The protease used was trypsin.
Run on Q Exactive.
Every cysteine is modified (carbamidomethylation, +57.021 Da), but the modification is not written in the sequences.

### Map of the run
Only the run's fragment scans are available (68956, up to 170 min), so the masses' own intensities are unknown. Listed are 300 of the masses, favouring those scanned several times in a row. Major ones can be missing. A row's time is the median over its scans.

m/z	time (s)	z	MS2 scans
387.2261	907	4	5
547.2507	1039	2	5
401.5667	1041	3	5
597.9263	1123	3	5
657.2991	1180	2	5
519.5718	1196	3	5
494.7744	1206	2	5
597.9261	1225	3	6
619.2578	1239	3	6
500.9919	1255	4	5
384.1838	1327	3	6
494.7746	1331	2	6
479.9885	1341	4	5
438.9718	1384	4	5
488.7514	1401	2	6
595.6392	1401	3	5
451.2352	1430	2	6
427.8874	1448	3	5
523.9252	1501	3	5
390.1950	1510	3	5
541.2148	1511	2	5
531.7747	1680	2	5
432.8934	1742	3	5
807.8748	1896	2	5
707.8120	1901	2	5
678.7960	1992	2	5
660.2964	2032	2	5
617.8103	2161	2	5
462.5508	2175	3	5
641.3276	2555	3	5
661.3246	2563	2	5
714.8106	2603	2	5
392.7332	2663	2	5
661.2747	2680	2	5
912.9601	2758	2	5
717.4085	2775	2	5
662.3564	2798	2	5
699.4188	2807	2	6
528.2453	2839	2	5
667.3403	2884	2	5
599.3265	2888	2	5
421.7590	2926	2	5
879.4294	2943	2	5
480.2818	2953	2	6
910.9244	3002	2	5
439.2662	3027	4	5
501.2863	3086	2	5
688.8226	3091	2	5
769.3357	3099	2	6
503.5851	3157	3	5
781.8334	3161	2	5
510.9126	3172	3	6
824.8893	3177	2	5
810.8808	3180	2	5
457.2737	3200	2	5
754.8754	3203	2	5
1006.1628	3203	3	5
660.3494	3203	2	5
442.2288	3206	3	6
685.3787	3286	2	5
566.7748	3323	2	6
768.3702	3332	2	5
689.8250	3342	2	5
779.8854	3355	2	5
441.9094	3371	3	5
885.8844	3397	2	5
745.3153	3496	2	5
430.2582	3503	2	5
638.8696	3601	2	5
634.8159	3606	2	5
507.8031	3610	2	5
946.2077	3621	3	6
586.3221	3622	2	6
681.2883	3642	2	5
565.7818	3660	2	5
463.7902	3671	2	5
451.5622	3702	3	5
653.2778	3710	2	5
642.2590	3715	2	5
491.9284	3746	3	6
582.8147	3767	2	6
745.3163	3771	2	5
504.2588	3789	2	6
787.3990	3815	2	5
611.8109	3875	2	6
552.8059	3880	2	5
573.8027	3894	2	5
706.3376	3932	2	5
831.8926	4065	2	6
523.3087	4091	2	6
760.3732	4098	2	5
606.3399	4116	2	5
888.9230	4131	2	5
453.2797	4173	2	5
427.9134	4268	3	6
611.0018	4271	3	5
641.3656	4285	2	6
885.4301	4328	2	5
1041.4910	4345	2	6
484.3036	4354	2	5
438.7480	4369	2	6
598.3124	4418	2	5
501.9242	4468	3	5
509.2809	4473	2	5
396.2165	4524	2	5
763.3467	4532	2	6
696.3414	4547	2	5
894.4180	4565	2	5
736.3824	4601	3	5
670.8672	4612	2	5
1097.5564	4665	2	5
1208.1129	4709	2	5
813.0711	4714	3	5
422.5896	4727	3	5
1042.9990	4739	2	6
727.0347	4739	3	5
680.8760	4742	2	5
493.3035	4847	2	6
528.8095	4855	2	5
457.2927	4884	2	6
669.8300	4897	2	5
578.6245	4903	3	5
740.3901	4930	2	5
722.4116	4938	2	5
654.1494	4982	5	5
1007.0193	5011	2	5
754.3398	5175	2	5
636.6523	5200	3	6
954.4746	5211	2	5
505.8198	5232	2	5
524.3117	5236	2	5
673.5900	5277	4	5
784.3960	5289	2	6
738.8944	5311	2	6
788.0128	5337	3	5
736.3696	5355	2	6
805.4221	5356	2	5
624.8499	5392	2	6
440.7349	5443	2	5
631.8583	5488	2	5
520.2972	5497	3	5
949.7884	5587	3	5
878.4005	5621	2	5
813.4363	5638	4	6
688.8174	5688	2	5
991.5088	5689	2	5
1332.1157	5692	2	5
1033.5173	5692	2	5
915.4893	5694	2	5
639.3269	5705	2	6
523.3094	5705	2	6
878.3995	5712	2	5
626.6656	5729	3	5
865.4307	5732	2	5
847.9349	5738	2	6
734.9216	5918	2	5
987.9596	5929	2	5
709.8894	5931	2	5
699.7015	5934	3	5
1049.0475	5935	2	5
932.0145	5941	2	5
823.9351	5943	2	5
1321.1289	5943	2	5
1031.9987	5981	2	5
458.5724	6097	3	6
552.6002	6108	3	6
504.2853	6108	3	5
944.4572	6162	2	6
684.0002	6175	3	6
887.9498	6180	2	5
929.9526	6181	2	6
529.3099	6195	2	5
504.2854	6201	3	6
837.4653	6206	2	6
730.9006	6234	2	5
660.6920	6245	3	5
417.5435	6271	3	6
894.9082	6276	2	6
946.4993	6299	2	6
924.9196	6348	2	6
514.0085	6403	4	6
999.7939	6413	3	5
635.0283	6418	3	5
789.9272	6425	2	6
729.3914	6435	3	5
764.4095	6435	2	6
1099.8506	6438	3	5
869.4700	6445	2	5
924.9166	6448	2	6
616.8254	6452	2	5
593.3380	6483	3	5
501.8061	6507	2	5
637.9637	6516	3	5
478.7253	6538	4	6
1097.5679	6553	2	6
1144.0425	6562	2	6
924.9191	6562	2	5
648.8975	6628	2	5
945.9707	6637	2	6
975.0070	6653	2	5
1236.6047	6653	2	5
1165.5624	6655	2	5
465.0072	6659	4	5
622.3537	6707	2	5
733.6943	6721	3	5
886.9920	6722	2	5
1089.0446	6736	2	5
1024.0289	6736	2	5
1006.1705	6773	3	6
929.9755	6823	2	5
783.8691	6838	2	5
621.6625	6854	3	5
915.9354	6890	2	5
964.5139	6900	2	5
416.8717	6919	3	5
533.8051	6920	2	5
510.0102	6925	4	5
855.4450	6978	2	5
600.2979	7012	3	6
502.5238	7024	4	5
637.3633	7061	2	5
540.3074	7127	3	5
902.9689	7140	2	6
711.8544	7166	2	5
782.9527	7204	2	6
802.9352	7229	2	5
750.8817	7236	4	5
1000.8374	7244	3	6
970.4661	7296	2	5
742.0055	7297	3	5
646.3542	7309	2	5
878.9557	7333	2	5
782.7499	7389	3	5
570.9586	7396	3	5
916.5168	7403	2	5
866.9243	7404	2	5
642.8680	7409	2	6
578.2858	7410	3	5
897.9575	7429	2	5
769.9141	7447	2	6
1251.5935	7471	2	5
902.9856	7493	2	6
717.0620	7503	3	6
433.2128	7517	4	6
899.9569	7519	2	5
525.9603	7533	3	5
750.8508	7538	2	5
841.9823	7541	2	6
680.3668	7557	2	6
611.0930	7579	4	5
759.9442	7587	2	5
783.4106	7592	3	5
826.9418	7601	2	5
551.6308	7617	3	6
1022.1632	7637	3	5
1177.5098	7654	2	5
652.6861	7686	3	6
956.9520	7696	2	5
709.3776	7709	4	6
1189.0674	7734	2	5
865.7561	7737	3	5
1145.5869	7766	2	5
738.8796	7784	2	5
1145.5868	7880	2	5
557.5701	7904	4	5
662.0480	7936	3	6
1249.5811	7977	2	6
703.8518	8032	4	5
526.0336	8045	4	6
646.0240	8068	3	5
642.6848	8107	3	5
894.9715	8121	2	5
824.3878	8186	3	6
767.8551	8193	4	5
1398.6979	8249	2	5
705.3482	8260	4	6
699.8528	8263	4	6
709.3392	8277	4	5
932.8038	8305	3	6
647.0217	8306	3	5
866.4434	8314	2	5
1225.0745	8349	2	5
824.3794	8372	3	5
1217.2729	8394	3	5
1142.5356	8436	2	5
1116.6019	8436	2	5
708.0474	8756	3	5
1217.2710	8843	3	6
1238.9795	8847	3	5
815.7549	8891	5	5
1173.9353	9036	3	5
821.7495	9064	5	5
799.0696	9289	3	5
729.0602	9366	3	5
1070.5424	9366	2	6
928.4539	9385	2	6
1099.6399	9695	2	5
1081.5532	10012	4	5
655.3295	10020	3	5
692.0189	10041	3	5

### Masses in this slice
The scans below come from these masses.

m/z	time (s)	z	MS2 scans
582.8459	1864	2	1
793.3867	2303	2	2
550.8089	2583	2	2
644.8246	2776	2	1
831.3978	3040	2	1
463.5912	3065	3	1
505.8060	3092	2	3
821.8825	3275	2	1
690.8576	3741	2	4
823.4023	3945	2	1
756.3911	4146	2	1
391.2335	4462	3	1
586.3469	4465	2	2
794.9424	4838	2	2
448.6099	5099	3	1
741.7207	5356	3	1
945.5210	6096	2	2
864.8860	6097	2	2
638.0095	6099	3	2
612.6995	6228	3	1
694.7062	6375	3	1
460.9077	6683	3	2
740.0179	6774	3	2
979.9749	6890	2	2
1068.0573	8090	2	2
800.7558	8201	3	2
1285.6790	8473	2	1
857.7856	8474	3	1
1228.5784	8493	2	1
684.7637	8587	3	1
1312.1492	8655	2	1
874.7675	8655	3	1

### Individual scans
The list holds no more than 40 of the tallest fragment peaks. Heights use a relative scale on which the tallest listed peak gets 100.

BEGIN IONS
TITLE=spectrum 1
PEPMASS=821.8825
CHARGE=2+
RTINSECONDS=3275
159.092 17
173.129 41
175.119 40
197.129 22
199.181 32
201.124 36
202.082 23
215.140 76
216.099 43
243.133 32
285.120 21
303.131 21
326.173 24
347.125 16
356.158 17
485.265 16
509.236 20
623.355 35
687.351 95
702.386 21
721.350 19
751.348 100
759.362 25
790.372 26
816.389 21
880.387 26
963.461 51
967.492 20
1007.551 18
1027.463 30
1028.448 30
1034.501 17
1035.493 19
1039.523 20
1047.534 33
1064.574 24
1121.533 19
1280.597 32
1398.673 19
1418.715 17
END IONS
Call: EITNSAFEPASMM[+15.9949]AK
Estimated confidence: weak
Not ruled out: EITNSAFEPASM[+15.9949]MAK (very weak)
Ions assigned (best match): y7 751.348 | y7-CH4SO 687.351 | a2 215.140 | y9-CH4SO 963.461 | y2-NH3 201.124 | b2 243.133 | y9 1027.463 | y8 880.387 | b3-H2O 326.173 | internal-TNS-H2O 285.120 | y8-CH4SO 816.389 | internal-TNS 303.131 | y11-CH4SO 1121.533 | y10-CH4SO 1034.501

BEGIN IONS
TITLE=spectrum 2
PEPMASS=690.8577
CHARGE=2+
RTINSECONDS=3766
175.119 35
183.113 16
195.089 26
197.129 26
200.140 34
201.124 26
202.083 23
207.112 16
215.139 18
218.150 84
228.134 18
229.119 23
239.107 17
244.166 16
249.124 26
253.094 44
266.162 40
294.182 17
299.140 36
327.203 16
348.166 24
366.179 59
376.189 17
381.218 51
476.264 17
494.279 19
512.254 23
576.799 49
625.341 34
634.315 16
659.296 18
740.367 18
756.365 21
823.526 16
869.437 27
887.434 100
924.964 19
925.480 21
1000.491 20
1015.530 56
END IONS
Call: LDHKFDLMYAK
Estimated confidence: moderate
Not ruled out: IDHKFDLMYAK (very weak)
Ions assigned (best match): y7 887.434 | y2 218.150 | b3 366.179 | y8 1015.530 | y3 381.218 | y9++ 576.799 | internal-DH 253.094 | internal-HK 266.162 | y5 625.341 | y2-H2O 200.140 | a2 201.124 | b3-H2O 348.166 | y4 512.254 | b2 229.119 | b6 756.365 | b8 1000.491 | b4 494.279 | y6 740.367 | b4-H2O 476.264 | internal-FDL 376.189 | y10++ 634.315

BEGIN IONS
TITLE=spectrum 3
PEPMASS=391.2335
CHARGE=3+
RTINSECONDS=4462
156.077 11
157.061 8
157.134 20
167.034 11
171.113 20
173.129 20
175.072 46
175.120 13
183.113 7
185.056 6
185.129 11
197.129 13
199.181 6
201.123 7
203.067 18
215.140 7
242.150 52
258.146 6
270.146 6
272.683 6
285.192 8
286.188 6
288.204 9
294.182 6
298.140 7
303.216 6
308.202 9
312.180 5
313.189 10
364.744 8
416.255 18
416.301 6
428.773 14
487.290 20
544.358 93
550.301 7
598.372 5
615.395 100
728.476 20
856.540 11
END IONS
Call: DSLGALAGAIRK
Estimated confidence: very strong
Ions assigned: y6 615.395 | y5 544.358 | internal-LGA 242.150 | a2 175.072 | internal-LG 171.113 | y7 728.476 | internal-SL-CO 173.129 | internal-AL-CO 157.134 | b2 203.067 | y9++ 428.773 | internal-AL 185.129 | y9 856.540 | internal-GALA 313.189 | y6++ 308.202 | y7++ 364.744 | internal-SL 201.123 | b3-H2O 298.140 | internal-SL-H2O 183.113 | y5++ 272.683 | y2 303.216 | y2-NH3 286.188 | internal-SLG 258.146 | b2-H2O 185.056 | y3 416.301 | y6-NH3 598.372

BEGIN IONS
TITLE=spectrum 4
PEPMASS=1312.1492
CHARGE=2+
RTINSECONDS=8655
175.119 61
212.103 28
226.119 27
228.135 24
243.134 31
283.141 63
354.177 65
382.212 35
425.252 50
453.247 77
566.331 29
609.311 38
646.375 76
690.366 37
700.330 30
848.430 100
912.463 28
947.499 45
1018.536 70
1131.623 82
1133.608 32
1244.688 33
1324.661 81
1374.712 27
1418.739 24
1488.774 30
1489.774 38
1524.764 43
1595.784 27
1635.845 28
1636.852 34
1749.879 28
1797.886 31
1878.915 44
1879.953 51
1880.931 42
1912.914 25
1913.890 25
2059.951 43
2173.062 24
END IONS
Call: IESQEGLDNFDEILAVSDGIMVAR isolated at M+2
Estimated confidence: moderate
Not ruled out: IESQ[+0.9840]EGLDNFDEILAVSDGIMVAR isolated at M+1 (very weak)
Ions assigned (best match): y8 848.430 | y11 1131.623 | y6 646.375 | y10 1018.536 | y1 175.119 | y9 947.499 | y14 iso1 1489.774 | y15 iso1 1636.852 | b2 243.134 | y14 1488.774 | y15 1635.845 | y16 1749.879

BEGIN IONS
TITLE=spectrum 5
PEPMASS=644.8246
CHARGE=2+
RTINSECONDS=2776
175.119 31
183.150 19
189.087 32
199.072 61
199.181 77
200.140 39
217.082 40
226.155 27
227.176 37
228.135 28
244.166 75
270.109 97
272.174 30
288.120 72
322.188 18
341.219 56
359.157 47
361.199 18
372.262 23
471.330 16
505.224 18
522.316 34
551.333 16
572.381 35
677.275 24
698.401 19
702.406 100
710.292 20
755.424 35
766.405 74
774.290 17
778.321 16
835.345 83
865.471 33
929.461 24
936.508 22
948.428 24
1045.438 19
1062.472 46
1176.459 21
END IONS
Call: not identified

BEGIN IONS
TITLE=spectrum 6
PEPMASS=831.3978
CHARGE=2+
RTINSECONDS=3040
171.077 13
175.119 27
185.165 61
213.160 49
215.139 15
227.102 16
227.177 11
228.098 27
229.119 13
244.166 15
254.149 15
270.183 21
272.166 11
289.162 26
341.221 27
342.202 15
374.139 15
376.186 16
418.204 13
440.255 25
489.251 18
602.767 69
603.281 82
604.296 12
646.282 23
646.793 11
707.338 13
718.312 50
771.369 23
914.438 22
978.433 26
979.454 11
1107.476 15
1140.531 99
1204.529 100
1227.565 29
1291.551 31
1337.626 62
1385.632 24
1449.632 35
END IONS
Call: VLGTSPEM[+15.9949]IDNAENR
Estimated confidence: very strong
Ions assigned: y10 1204.529 | y10-CH4SO 1140.531 | y5 603.281 | y10++ 602.767 | a2 185.165 | y6 718.312 | b2 213.160 | y13 1449.632 | y11 1291.551 | b12-NH3 1227.565 | y1 175.119 | y2 289.162 | y8 978.433 | b5-H2O 440.255 | y13-CH4SO 1385.632 | y11++ 646.282 | y8-CH4SO 914.438 | b3 270.183 | internal-PE 227.102 | internal-PEM[+15.9949] 374.139 | y9 1107.476 | y3 418.204 | internal-ID 229.119

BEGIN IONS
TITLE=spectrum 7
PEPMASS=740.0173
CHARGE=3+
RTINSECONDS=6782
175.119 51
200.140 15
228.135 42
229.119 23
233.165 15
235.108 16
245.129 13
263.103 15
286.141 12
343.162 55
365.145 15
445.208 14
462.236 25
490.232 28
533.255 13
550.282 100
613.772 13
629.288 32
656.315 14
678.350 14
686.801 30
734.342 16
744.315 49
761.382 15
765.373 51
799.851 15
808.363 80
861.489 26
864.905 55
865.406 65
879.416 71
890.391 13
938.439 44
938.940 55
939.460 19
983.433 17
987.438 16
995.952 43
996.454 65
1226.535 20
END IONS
Call: GGLYFTKDDENVNSQPFMR
Estimated confidence: strong
Ions assigned: y4 550.282 | y7 879.416 | y16++ iso1 996.454 | b8-NH3 865.406 | internal-ENV 343.162 | y6 765.373 | y1 175.119 | y16++ 995.952 | b3 228.135 | b9-H2O++ 490.232 | y16-NH3++ 987.438 | precursor-NH3+++ 734.342 | a3 200.140 | y4-NH3 533.255 | internal-PF 245.129

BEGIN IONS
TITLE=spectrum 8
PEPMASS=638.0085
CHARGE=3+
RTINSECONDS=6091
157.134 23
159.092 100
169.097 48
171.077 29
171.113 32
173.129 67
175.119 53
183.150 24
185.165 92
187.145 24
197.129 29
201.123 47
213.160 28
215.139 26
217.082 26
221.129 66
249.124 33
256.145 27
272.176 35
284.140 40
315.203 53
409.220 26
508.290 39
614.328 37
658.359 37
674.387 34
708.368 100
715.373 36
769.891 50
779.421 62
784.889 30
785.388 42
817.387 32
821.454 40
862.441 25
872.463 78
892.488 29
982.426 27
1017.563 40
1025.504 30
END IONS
Call: APWIEPLRGPNGLDLNK with a sodium ion in place of a proton (+21.982 Da); the site is not settled
Estimated confidence: weak
Ions assigned: W immonium 159.092 | y15++ 872.463 | y14++ 779.421 | b14++ 769.891 | b2 169.097 | y16+++ 614.328 | y12++ 658.359

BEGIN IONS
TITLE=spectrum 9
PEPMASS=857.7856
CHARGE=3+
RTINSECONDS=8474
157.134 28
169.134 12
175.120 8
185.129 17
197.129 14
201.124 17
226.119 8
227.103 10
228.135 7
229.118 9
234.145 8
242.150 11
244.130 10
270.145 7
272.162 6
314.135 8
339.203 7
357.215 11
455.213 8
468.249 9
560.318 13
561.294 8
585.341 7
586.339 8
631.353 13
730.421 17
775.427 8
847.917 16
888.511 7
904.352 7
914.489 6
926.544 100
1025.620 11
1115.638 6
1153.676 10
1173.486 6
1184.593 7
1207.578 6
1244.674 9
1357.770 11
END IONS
Call: TSVEDQDELSSLLQVPIVAGTVNR isolated at M+1
Estimated confidence: weak
Not ruled out: VPGGRPRSRSASMVNMASVGGGATLR (very weak)
Ions assigned (best match): y9 926.544 | y10 1025.620 | y11 1153.676 | y1 175.120 | internal-VAG 228.135 | b3-H2O 270.145 | b8 904.352 | b11-H2O 1173.486

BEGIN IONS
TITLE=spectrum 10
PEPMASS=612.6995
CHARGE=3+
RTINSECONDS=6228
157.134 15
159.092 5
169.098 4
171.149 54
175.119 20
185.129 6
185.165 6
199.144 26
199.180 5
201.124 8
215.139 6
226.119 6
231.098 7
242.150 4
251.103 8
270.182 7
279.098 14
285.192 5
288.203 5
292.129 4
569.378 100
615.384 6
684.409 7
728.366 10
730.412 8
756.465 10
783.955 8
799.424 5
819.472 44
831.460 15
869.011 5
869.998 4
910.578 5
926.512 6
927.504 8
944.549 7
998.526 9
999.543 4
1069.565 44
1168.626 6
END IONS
Call: VVAATNRVDILDPALLR
Estimated confidence: very strong
Ions assigned: y5 569.378 | a2 171.149 | y15++ 819.472 | b2 199.144 | y1 175.119 | internal-AL-CO 157.134 | y14++ 783.955 | b3 270.182 | y6 684.409 | b9 926.512 | internal-AL 185.129 | y8 910.578 | y16++ 869.011 | y5++ 285.192 | y2 288.203 | internal-PA 169.098 | internal-VAA 242.150

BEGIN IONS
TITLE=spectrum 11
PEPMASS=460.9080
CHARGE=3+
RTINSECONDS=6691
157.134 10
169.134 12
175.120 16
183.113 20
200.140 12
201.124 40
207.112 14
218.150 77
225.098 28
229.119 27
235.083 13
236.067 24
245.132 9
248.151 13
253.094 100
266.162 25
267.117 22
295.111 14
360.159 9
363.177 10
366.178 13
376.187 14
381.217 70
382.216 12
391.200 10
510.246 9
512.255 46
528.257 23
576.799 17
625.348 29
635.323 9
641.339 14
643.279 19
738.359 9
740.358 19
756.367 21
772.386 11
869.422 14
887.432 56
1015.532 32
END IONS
Call: LDHKFDLMYAK
Estimated confidence: moderate
Not ruled out: IDHKFDLMYAK (very weak)
Ions assigned (best match): internal-DH 253.094 | y2 218.150 | y3 381.217 | y7 887.432 | y4 512.255 | a2 201.124 | y8 1015.532 | internal-DH-CO 225.098 | b2 229.119 | internal-HK 266.162 | internal-DHKF 528.257 | internal-MY-CO 267.117 | b6 756.367 | y6 740.358 | y9++ 576.799 | y7-H2O 869.422 | internal-FDL 376.187 | internal-MY 295.111 | b5 641.339 | b3 366.178 | y2-H2O 200.140 | internal-KFD 391.200 | internal-LM 245.132 | b6-H2O 738.359 | internal-DLM 360.159

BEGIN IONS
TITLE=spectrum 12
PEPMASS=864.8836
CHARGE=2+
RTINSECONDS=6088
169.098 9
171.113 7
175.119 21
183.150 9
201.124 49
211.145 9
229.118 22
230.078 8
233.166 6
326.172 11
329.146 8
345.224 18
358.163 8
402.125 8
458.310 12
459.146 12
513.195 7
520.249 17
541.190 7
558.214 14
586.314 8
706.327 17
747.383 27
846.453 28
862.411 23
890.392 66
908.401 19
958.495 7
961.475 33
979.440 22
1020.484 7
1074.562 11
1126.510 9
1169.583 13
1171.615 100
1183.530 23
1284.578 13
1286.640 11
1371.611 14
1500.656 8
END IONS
Call: DIESTGFAW[+15.9949]WSGNSR
Estimated confidence: strong
Ions assigned: y7-H2O 890.392 | a2 201.124 | y10 1183.530 | y8 979.440 | b2 229.118 | y1 175.119 | y7 908.401 | y6 706.327 | y5 520.249 | y12 1371.611 | y11 1284.578 | y9 1126.510 | y13 1500.656 | b3 358.163

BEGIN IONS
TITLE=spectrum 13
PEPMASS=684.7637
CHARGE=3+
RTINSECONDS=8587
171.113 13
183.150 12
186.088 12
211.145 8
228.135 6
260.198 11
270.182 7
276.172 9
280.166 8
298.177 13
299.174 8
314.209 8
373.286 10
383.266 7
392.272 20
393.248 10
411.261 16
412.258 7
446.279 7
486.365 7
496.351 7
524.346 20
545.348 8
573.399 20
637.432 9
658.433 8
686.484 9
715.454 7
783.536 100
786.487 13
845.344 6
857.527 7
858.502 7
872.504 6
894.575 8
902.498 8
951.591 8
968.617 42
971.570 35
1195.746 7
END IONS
Call: KFLNPK[+14.0157]ILLLNIELELK
Estimated confidence: very weak
Ions assigned: b8 968.617 | y8 971.570 | y2 260.198 | b2 276.172 | b8-NH3 951.591 | y7 858.502

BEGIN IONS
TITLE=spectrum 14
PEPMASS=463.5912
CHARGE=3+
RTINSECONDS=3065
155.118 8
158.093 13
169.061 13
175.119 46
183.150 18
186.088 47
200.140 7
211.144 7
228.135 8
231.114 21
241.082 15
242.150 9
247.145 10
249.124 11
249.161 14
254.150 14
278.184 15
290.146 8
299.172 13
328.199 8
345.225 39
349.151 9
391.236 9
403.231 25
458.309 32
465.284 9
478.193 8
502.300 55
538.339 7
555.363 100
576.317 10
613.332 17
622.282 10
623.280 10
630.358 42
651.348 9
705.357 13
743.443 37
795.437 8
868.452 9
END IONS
Call: KVYGQEEPLGLR
Estimated confidence: very strong
Ions assigned: y5 555.363 | internal-GQ 186.088 | y1 175.119 | y3 345.225 | y4 458.309 | y5++ 278.184 | y1-NH3 158.093 | b6 705.357 | b5 576.317 | internal-YGQ 349.151 | b3 391.236 | y3-NH3 328.199 | internal-YGQE 478.193 | y7-H2O 795.437 | b2-NH3 211.144 | y5-NH3 538.339

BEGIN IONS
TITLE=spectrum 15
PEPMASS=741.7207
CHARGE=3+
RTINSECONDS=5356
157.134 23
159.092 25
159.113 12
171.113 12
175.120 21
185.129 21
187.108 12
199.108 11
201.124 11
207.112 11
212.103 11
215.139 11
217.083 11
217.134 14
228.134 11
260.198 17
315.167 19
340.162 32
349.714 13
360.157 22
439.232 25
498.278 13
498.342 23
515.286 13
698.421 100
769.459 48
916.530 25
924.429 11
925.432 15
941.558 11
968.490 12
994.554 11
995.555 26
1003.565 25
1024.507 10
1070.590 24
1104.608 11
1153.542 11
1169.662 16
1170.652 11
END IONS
Call: LKDGTPFDSGTTSFAPNQVIK
Estimated confidence: strong
Ions assigned: y6 698.421 | y7 769.459 | internal-PNQ 340.162 | y8 916.530 | internal-PNQV 439.232 | y9 1003.565 | internal-PFD 360.157 | y2 260.198 | y6++ 349.714 | b5 515.286 | y10 1104.608 | b18-NH3++ 924.429 | b4-NH3++ 199.108

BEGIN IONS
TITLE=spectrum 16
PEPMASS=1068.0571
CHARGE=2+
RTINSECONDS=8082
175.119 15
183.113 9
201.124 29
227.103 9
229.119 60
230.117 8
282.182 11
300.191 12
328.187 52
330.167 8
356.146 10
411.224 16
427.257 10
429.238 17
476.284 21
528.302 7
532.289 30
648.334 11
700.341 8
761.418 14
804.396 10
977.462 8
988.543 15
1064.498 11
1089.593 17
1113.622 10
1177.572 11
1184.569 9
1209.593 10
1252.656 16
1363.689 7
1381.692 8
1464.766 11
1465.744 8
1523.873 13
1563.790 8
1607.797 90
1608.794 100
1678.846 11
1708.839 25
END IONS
Call: VEVVTPEEYTGGIIGDLTSR
Estimated confidence: very strong
Ions assigned: y15 iso1 1608.794 | y15 1607.797 | b2 229.119 | b3 328.187 | a2 201.124 | y16 1708.839 | y4 476.284 | internal-EVVT 429.238 | y11 1089.593 | y12 1252.656 | y10 988.543 | y1 175.119 | y7 761.418 | a3 300.191 | y6 648.334 | internal-PEE 356.146 | b4 427.257 | y15++ 804.396 | internal-PE 227.103 | y13 1381.692 | internal-DLT 330.167 | b5 528.302 | y13-H2O 1363.689

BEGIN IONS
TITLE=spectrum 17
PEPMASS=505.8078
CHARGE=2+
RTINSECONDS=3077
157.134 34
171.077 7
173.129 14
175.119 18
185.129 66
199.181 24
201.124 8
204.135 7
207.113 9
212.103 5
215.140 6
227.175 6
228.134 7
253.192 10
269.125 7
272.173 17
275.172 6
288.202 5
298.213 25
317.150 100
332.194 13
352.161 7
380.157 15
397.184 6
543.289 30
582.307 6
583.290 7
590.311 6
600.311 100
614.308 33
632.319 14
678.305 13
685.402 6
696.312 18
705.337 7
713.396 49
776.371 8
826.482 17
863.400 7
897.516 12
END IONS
Call: IALIGPNGAGK
Estimated confidence: very strong
Ions assigned: y7 600.311 | b2 185.129 | y8 713.396 | a2 157.134 | y6 543.289 | b3 298.213 | internal-LI-CO 199.181 | y9 826.482 | y4 332.194 | y10 897.516 | y2 204.135 | y7-NH3 583.290 | internal-GPN 269.125 | internal-LI 227.175 | y3 275.172 | internal-PNGAG 397.184 | internal-PN 212.103

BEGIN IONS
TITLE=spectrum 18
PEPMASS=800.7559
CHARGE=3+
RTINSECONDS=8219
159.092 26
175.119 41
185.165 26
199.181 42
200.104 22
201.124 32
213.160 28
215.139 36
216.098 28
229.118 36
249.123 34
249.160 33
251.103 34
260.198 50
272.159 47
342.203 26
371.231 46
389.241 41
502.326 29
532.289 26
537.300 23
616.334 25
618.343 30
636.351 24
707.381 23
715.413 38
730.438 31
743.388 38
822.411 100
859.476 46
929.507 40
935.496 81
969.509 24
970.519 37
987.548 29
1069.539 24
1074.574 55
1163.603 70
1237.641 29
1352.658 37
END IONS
Call: AQIHSVADLLDYSQEDLIEIK
Estimated confidence: very strong
Ions assigned: b8 822.411 | b9 935.496 | b11 1163.603 | y9 1074.574 | y2 260.198 | y3-H2O 371.231 | y7 859.476 | y3 389.241 | y11 1352.658 | y8-NH3 970.519 | internal-DL 229.118 | internal-YS 251.103 | internal-DL-CO 201.124 | y6 730.438 | b6-H2O 618.343 | y8 987.548 | y4 502.326 | y10 1237.641 | internal-SQ 216.098 | internal-DLL 342.203 | b6 636.351 | b7 707.381 | b2 200.104

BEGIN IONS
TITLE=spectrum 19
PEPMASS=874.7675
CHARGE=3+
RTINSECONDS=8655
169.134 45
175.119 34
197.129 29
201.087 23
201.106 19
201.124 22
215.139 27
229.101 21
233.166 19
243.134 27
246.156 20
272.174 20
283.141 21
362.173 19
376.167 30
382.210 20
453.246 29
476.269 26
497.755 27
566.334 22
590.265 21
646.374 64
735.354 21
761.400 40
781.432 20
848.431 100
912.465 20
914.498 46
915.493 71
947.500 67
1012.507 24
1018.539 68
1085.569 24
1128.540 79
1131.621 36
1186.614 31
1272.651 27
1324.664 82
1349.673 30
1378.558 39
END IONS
Call: IESQEGLDNFDEILAVSDGIMVAR isolated at M+1
Estimated confidence: very weak
Not ruled out: IESQEGLDN[+0.9840]FDEILAVSDGIMVAR (very weak); IESQ[+0.9840]EGLDNFDEILAVSDGIMVAR (very weak)
Ions assigned (best match): y8 848.431 | y10 1018.539 | y9 947.500 | y6 646.374 | y7 761.400 | y11 1131.621 | y1 175.119 | b2 243.134 | a2 215.139 | y4 476.269 | y2 246.156

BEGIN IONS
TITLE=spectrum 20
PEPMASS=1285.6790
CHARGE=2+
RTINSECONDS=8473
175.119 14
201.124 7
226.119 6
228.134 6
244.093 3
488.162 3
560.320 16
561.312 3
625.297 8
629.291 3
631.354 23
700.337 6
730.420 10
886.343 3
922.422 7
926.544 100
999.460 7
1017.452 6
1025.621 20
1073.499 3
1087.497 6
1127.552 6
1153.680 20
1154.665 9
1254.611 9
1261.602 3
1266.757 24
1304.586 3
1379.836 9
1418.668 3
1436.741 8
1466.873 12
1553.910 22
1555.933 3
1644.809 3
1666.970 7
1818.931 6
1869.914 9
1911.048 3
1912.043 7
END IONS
Call: TSVEDQDELSSLLQVPIVAGTVNR
Estimated confidence: strong
Ions assigned: y9 926.544 | y12 1266.757 | y15 1553.910 | y11 1153.680 | y10 1025.621 | y1 175.119 | y14 1466.873 | y13 1379.836 | internal-LS 201.124 | y16 1666.970 | y18 iso1 1912.043 | b9 1017.452 | internal-QV 228.134 | b8-H2O 886.343 | internal-EDQD 488.162 | b15 1644.809 | b12 1304.586 | y18 1911.048 | internal-DQ 244.093

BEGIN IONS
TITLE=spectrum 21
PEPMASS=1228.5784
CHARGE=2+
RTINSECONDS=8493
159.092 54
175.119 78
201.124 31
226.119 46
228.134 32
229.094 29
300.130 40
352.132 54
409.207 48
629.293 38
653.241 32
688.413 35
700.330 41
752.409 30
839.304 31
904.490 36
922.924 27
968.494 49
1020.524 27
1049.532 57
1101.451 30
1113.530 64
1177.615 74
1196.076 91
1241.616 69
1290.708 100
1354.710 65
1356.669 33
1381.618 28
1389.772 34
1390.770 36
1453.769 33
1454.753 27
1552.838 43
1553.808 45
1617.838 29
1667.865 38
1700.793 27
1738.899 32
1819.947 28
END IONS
Call: MGYWDADYQIKDTDVLAM[+15.9949]FR isolated at M+2
Estimated confidence: strong
Ions assigned: y1 175.119 | W immonium 159.092 | b3 352.132 | y8 968.494 | y8-CH4SO 904.490 | y6-CH4SO 688.413 | b5 653.241 | b7 839.304 | y6 752.409

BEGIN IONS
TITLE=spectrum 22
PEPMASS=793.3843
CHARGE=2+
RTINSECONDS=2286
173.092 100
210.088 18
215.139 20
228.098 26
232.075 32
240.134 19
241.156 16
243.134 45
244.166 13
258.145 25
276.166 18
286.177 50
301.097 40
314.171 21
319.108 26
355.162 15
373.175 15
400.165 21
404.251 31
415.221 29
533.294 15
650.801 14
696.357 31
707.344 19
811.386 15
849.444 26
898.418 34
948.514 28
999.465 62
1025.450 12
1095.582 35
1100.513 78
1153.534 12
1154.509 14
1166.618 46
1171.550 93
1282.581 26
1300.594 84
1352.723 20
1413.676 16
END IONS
Call: none found
Some peaks fit a peptide that may have been co-isolated: ACSVAFVNNTASSKK/2 at m/z 792.40, with b2 232.075 | b3 319.108 | y8 849.444 | y9 948.514 | y10 1095.582 | y11 1166.618 | y13 1352.723

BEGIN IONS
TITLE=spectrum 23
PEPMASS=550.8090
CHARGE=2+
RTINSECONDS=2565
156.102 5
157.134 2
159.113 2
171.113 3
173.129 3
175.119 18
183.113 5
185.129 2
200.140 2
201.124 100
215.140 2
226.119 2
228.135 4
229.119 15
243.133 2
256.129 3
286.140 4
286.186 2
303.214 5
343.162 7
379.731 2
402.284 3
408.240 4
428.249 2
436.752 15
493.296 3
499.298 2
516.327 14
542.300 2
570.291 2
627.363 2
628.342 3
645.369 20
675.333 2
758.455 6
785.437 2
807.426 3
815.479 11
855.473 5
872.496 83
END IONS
Call: DIGGLENVKR
Estimated confidence: very strong
Ions assigned: a2 201.124 | y8 872.496 | y5 645.369 | y1 175.119 | y8++ 436.752 | b2 229.119 | y4 516.327 | y7 815.479 | b4 343.162 | y6 758.455 | y8-NH3 855.473 | y2 303.214 | internal-IGG 228.135 | b3 286.140 | y7++ 408.240 | y3 402.284 | y5-NH3 628.342 | internal-IG 171.113 | y9++ 493.296 | y6++ 379.731 | internal-LE 243.133 | y4-NH3 499.298 | precursor-NH3++ 542.300 | y2-NH3 286.186 | internal-LE-CO 215.140 | y5-H2O 627.363

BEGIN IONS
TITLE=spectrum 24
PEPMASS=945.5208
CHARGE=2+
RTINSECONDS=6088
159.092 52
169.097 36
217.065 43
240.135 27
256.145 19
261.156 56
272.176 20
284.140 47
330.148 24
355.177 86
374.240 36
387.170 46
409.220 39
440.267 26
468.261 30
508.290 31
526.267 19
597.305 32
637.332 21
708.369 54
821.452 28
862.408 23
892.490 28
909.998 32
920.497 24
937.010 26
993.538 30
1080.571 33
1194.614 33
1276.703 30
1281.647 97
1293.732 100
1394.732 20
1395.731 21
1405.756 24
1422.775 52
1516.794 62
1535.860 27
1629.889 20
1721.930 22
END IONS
Call: APWIEPLRGPNGLDLNK
Estimated confidence: strong
Ions assigned: y12 1293.732 | b3 355.177 | b14 1516.794 | y2 261.156 | W immonium 159.092 | y13 1422.775 | internal-PW 284.140 | b2 169.097 | y3 374.240 | y16++ 909.998 | b5 597.305 | b4 468.261 | y12-NH3 1276.703 | y14 1535.860 | a4 440.267 | precursor-NH3++ 937.010 | y13-NH3 1405.756 | y15 1721.930 | b15 1629.889 | internal-PW-CO 256.145 | internal-PWIE 526.267

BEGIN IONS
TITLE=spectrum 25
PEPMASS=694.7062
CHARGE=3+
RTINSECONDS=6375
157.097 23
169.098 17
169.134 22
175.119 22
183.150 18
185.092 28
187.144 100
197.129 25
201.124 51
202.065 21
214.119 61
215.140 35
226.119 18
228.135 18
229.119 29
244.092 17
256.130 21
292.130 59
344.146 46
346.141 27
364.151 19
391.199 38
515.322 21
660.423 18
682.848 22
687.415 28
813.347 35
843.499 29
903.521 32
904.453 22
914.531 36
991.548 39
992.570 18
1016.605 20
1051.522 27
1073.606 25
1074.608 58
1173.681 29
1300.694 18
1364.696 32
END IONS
Call: unassigned

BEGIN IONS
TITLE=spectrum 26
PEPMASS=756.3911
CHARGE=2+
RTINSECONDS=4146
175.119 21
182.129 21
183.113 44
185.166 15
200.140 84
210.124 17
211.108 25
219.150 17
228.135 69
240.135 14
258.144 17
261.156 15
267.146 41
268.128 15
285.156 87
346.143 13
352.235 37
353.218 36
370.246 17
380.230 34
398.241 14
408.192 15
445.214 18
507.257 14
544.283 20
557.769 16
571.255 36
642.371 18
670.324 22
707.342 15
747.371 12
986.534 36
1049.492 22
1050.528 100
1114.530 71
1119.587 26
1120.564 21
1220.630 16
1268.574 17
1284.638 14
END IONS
Call: QVGIPTM[+15.9949]VVYM[+15.9949]NK
Estimated confidence: very strong
Ions assigned: y9-CH4SO 1050.528 | b3 285.156 | a2 200.140 | y9 1114.530 | b2 228.135 | b3-H2O 267.146 | y4 571.255 | b4-H2O 380.230 | b2-NH3 211.108 | y5 670.324 | internal-PTM[+15.9949]VV 544.283 | internal-PTM[+15.9949]V 445.214 | a4 370.246 | b2-H2O 210.124 | y11-CH4SO 1220.630 | y9++ 557.769 | internal-PTM[+15.9949]VVY 707.342 | b3-NH3 268.128 | y3 408.192 | y2 261.156 | y4-CH4SO 507.257 | b4 398.241 | y11 1284.638 | internal-PTM[+15.9949] 346.143

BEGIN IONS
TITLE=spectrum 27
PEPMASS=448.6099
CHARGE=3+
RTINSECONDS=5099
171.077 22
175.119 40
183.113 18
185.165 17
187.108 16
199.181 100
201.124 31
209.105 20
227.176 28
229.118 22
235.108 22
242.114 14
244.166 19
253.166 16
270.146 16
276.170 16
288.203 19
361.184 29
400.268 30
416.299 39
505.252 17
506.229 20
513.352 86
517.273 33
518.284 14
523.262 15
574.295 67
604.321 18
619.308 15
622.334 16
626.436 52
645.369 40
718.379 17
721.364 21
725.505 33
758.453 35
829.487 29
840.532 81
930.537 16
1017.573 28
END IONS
Call: LDFKDVLIRPK
Estimated confidence: very strong
Ions assigned: y4 513.352 | y7 840.532 | y5 626.436 | y6 725.505 | a2 201.124 | y3 400.268 | b2 229.118 | internal-DFKD 506.229 | y2 244.166 | b6 718.379 | b5 619.308

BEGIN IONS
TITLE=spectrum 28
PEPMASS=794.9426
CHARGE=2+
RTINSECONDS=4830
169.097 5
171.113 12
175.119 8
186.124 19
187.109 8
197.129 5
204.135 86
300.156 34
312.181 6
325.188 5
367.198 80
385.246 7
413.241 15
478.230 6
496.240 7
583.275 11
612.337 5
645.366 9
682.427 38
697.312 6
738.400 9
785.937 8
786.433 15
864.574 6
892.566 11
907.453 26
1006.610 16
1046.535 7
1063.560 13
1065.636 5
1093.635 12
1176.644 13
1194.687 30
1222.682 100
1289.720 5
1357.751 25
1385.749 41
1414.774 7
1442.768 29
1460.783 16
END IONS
Call: LGEILRPLNSEYGK
Estimated confidence: weak
Not ruled out: LGELLRPLNSEYGK (weak)
Ions assigned (best match): b11 1222.682 | y2 204.135 | y3 367.198 | b12 1385.749 | b6 682.427 | b3 300.156 | a11 1194.687 | b13 1442.768 | y8 907.453 | a12 1357.751 | y2-H2O 186.124 | b9 1006.610 | precursor-NH3++ 786.433 | b4 413.241 | y10 1176.644 | y9 1063.560 | b2 171.113 | b10 1093.635 | y5 583.275 | b8 892.566 | y13++ 738.400 | y11++ 645.366 | precursor-H2O++ 785.937 | y2-NH3 187.109 | y9-NH3 1046.535 | y4 496.240 | a4 385.246 | a13 1414.774 | y6 697.312 | y4-H2O 478.230 | a8 864.574 | y11 1289.720 | internal-PLN 325.188

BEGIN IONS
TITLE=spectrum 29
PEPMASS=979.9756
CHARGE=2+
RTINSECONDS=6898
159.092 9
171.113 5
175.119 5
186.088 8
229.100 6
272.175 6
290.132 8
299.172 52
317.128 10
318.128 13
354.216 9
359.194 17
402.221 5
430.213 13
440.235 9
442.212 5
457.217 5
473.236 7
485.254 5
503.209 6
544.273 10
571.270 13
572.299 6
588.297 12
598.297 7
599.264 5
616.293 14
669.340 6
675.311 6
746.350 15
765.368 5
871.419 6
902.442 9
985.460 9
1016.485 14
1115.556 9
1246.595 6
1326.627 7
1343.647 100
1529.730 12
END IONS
Call: no reliable match

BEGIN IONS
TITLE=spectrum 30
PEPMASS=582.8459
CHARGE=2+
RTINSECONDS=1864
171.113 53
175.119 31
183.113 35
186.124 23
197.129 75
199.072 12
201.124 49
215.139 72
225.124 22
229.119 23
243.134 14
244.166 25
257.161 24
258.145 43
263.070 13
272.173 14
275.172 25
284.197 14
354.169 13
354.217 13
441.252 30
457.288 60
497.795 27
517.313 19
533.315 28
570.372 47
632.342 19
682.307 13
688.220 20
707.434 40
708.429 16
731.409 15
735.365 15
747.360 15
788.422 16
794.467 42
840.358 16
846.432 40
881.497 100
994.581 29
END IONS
Call: VAISSHLGRPK
Estimated confidence: very strong
Ions assigned: y8 881.497 | y4 457.288 | b2 171.113 | internal-IS 201.124 | y5 570.372 | y7 794.467 | y6 707.434 | internal-IS-H2O 183.113 | y8++ 441.252 | y9 994.581 | y10++ 533.315 | y9++ 497.795 | y2 244.166 | b3 284.197 | y6++ 354.217

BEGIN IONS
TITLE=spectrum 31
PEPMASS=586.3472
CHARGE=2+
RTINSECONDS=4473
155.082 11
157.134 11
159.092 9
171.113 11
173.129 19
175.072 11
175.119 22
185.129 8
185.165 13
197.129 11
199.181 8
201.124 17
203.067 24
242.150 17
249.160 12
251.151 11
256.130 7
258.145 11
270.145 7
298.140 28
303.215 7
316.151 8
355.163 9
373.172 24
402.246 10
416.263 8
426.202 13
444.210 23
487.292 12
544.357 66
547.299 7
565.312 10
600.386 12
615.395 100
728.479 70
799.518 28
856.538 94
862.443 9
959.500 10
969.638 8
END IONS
Same neutral mass as scan 3, in a different charge state and at about the same time. The peaks in common include scan 3's b2, y2, y5, y6, y7 and y9.
Call: DSLGALAGAIRK
Estimated confidence: very strong
Ions assigned: y6 615.395 | y9 856.538 | y7 728.479 | y5 544.357 | y8 799.518 | b3-H2O 298.140 | b4 373.172 | b2 203.067 | b5 444.210 | internal-SL-CO 173.129 | internal-LGA 242.150 | internal-SL 201.124 | b5-H2O 426.202 | a2 175.072 | internal-LG 171.113 | internal-AL-CO 157.134 | internal-SLG 258.145 | b4-H2O 355.163 | internal-AL 185.129 | b3 316.151 | y2 303.215

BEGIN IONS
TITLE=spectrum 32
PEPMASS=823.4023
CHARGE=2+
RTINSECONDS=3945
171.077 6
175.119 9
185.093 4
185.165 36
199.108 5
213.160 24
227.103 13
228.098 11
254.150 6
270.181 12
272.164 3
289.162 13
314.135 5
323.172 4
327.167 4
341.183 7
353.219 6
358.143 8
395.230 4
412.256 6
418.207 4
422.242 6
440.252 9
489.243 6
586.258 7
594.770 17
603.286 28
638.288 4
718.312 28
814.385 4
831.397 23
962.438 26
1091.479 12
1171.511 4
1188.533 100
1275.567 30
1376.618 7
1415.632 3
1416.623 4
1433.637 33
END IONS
Compared with scan 6, this peptide measures about 15.99 Da lighter. Shared peaks include scan 6's b2, b3, y1, y2, y3, y5 and y6. Shifted by that mass, divided by the ion's charge: that scan's y8 to 962.438, y9 to 1091.479, y10 to 1188.533, y10++ to 594.770, y11 to 1275.567.
Call: VLGTSPEMIDNAENR
Estimated confidence: very strong
Ions assigned: y10 1188.533 | a2 185.165 | y13 1433.637 | y11 1275.567 | y5 603.286 | y6 718.312 | y8 962.438 | b2 213.160 | y7 831.397 | y10++ 594.770 | y2 289.162 | internal-PE 227.103 | b3 270.181 | y9 1091.479 | b5-H2O 440.252 | y1 175.119 | internal-PEM 358.143 | y12 1376.618 | y5-NH3 586.258 | internal-LGT-H2O 254.150 | y4 489.243 | b4-H2O 353.219 | internal-PE-CO 199.108 | internal-SPE 314.135 | y13-H2O iso1 1416.623 | y3 418.207 | y11++ 638.288 | y10-NH3 1171.511 | internal-SP 185.093 | precursor-H2O++ 814.385 | internal-LGT 272.164 | y13-H2O 1415.632

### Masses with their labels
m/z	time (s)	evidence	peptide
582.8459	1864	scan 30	VAISSHLGRPK
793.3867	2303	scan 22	not assigned
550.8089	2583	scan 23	DIGGLENVKR
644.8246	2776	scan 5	not assigned
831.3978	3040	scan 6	VLGTSPEM[+15.9949]IDNAENR
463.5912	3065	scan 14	KVYGQEEPLGLR
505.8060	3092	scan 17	IALIGPNGAGK
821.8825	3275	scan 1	EITNSAFEPASMM[+15.9949]AK (only a guess)
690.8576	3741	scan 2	LDHKFDLMYAK (I or L uncertain)
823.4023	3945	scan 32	VLGTSPEMIDNAENR
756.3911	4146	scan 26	QVGIPTM[+15.9949]VVYM[+15.9949]NK
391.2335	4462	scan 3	DSLGALAGAIRK
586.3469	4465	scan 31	DSLGALAGAIRK
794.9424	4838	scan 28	LGEILRPLNSEYGK (I or L uncertain)
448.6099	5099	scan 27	LDFKDVLIRPK
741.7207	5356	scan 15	LKDGTPFDSGTTSFAPNQVIK
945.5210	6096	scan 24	APWIEPLRGPNGLDLNK
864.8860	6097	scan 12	DIESTGFAW[+15.9949]WSGNSR
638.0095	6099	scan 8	APWIEPLRGPNGLDLNK plus a sodium ion in place of a proton (+21.982 Da), site not determined (only a guess)
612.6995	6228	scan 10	VVAATNRVDILDPALLR
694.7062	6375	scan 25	not assigned
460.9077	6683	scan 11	LDHKFDLMYAK (I or L uncertain)
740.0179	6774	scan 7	GGLYFTKDDENVNSQPFMR
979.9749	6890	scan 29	not assigned
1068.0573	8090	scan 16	VEVVTPEEYTGGIIGDLTSR
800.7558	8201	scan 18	AQIHSVADLLDYSQEDLIEIK
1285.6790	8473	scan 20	TSVEDQDELSSLLQVPIVAGTVNR
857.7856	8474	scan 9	TSVEDQDELSSLLQVPIVAGTVNR isolated at M+1 (uncertain)
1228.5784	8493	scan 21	MGYWDADYQIKDTDVLAM[+15.9949]FR isolated at M+2
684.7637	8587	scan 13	KFLNPK[+14.0157]ILLLNIELELK (only a guess)
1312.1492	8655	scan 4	IESQEGLDNFDEILAVSDGIMVAR isolated at M+2 (uncertain)
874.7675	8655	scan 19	IESQEGLDNFDEILAVSDGIMVAR isolated at M+1 (modification uncertain)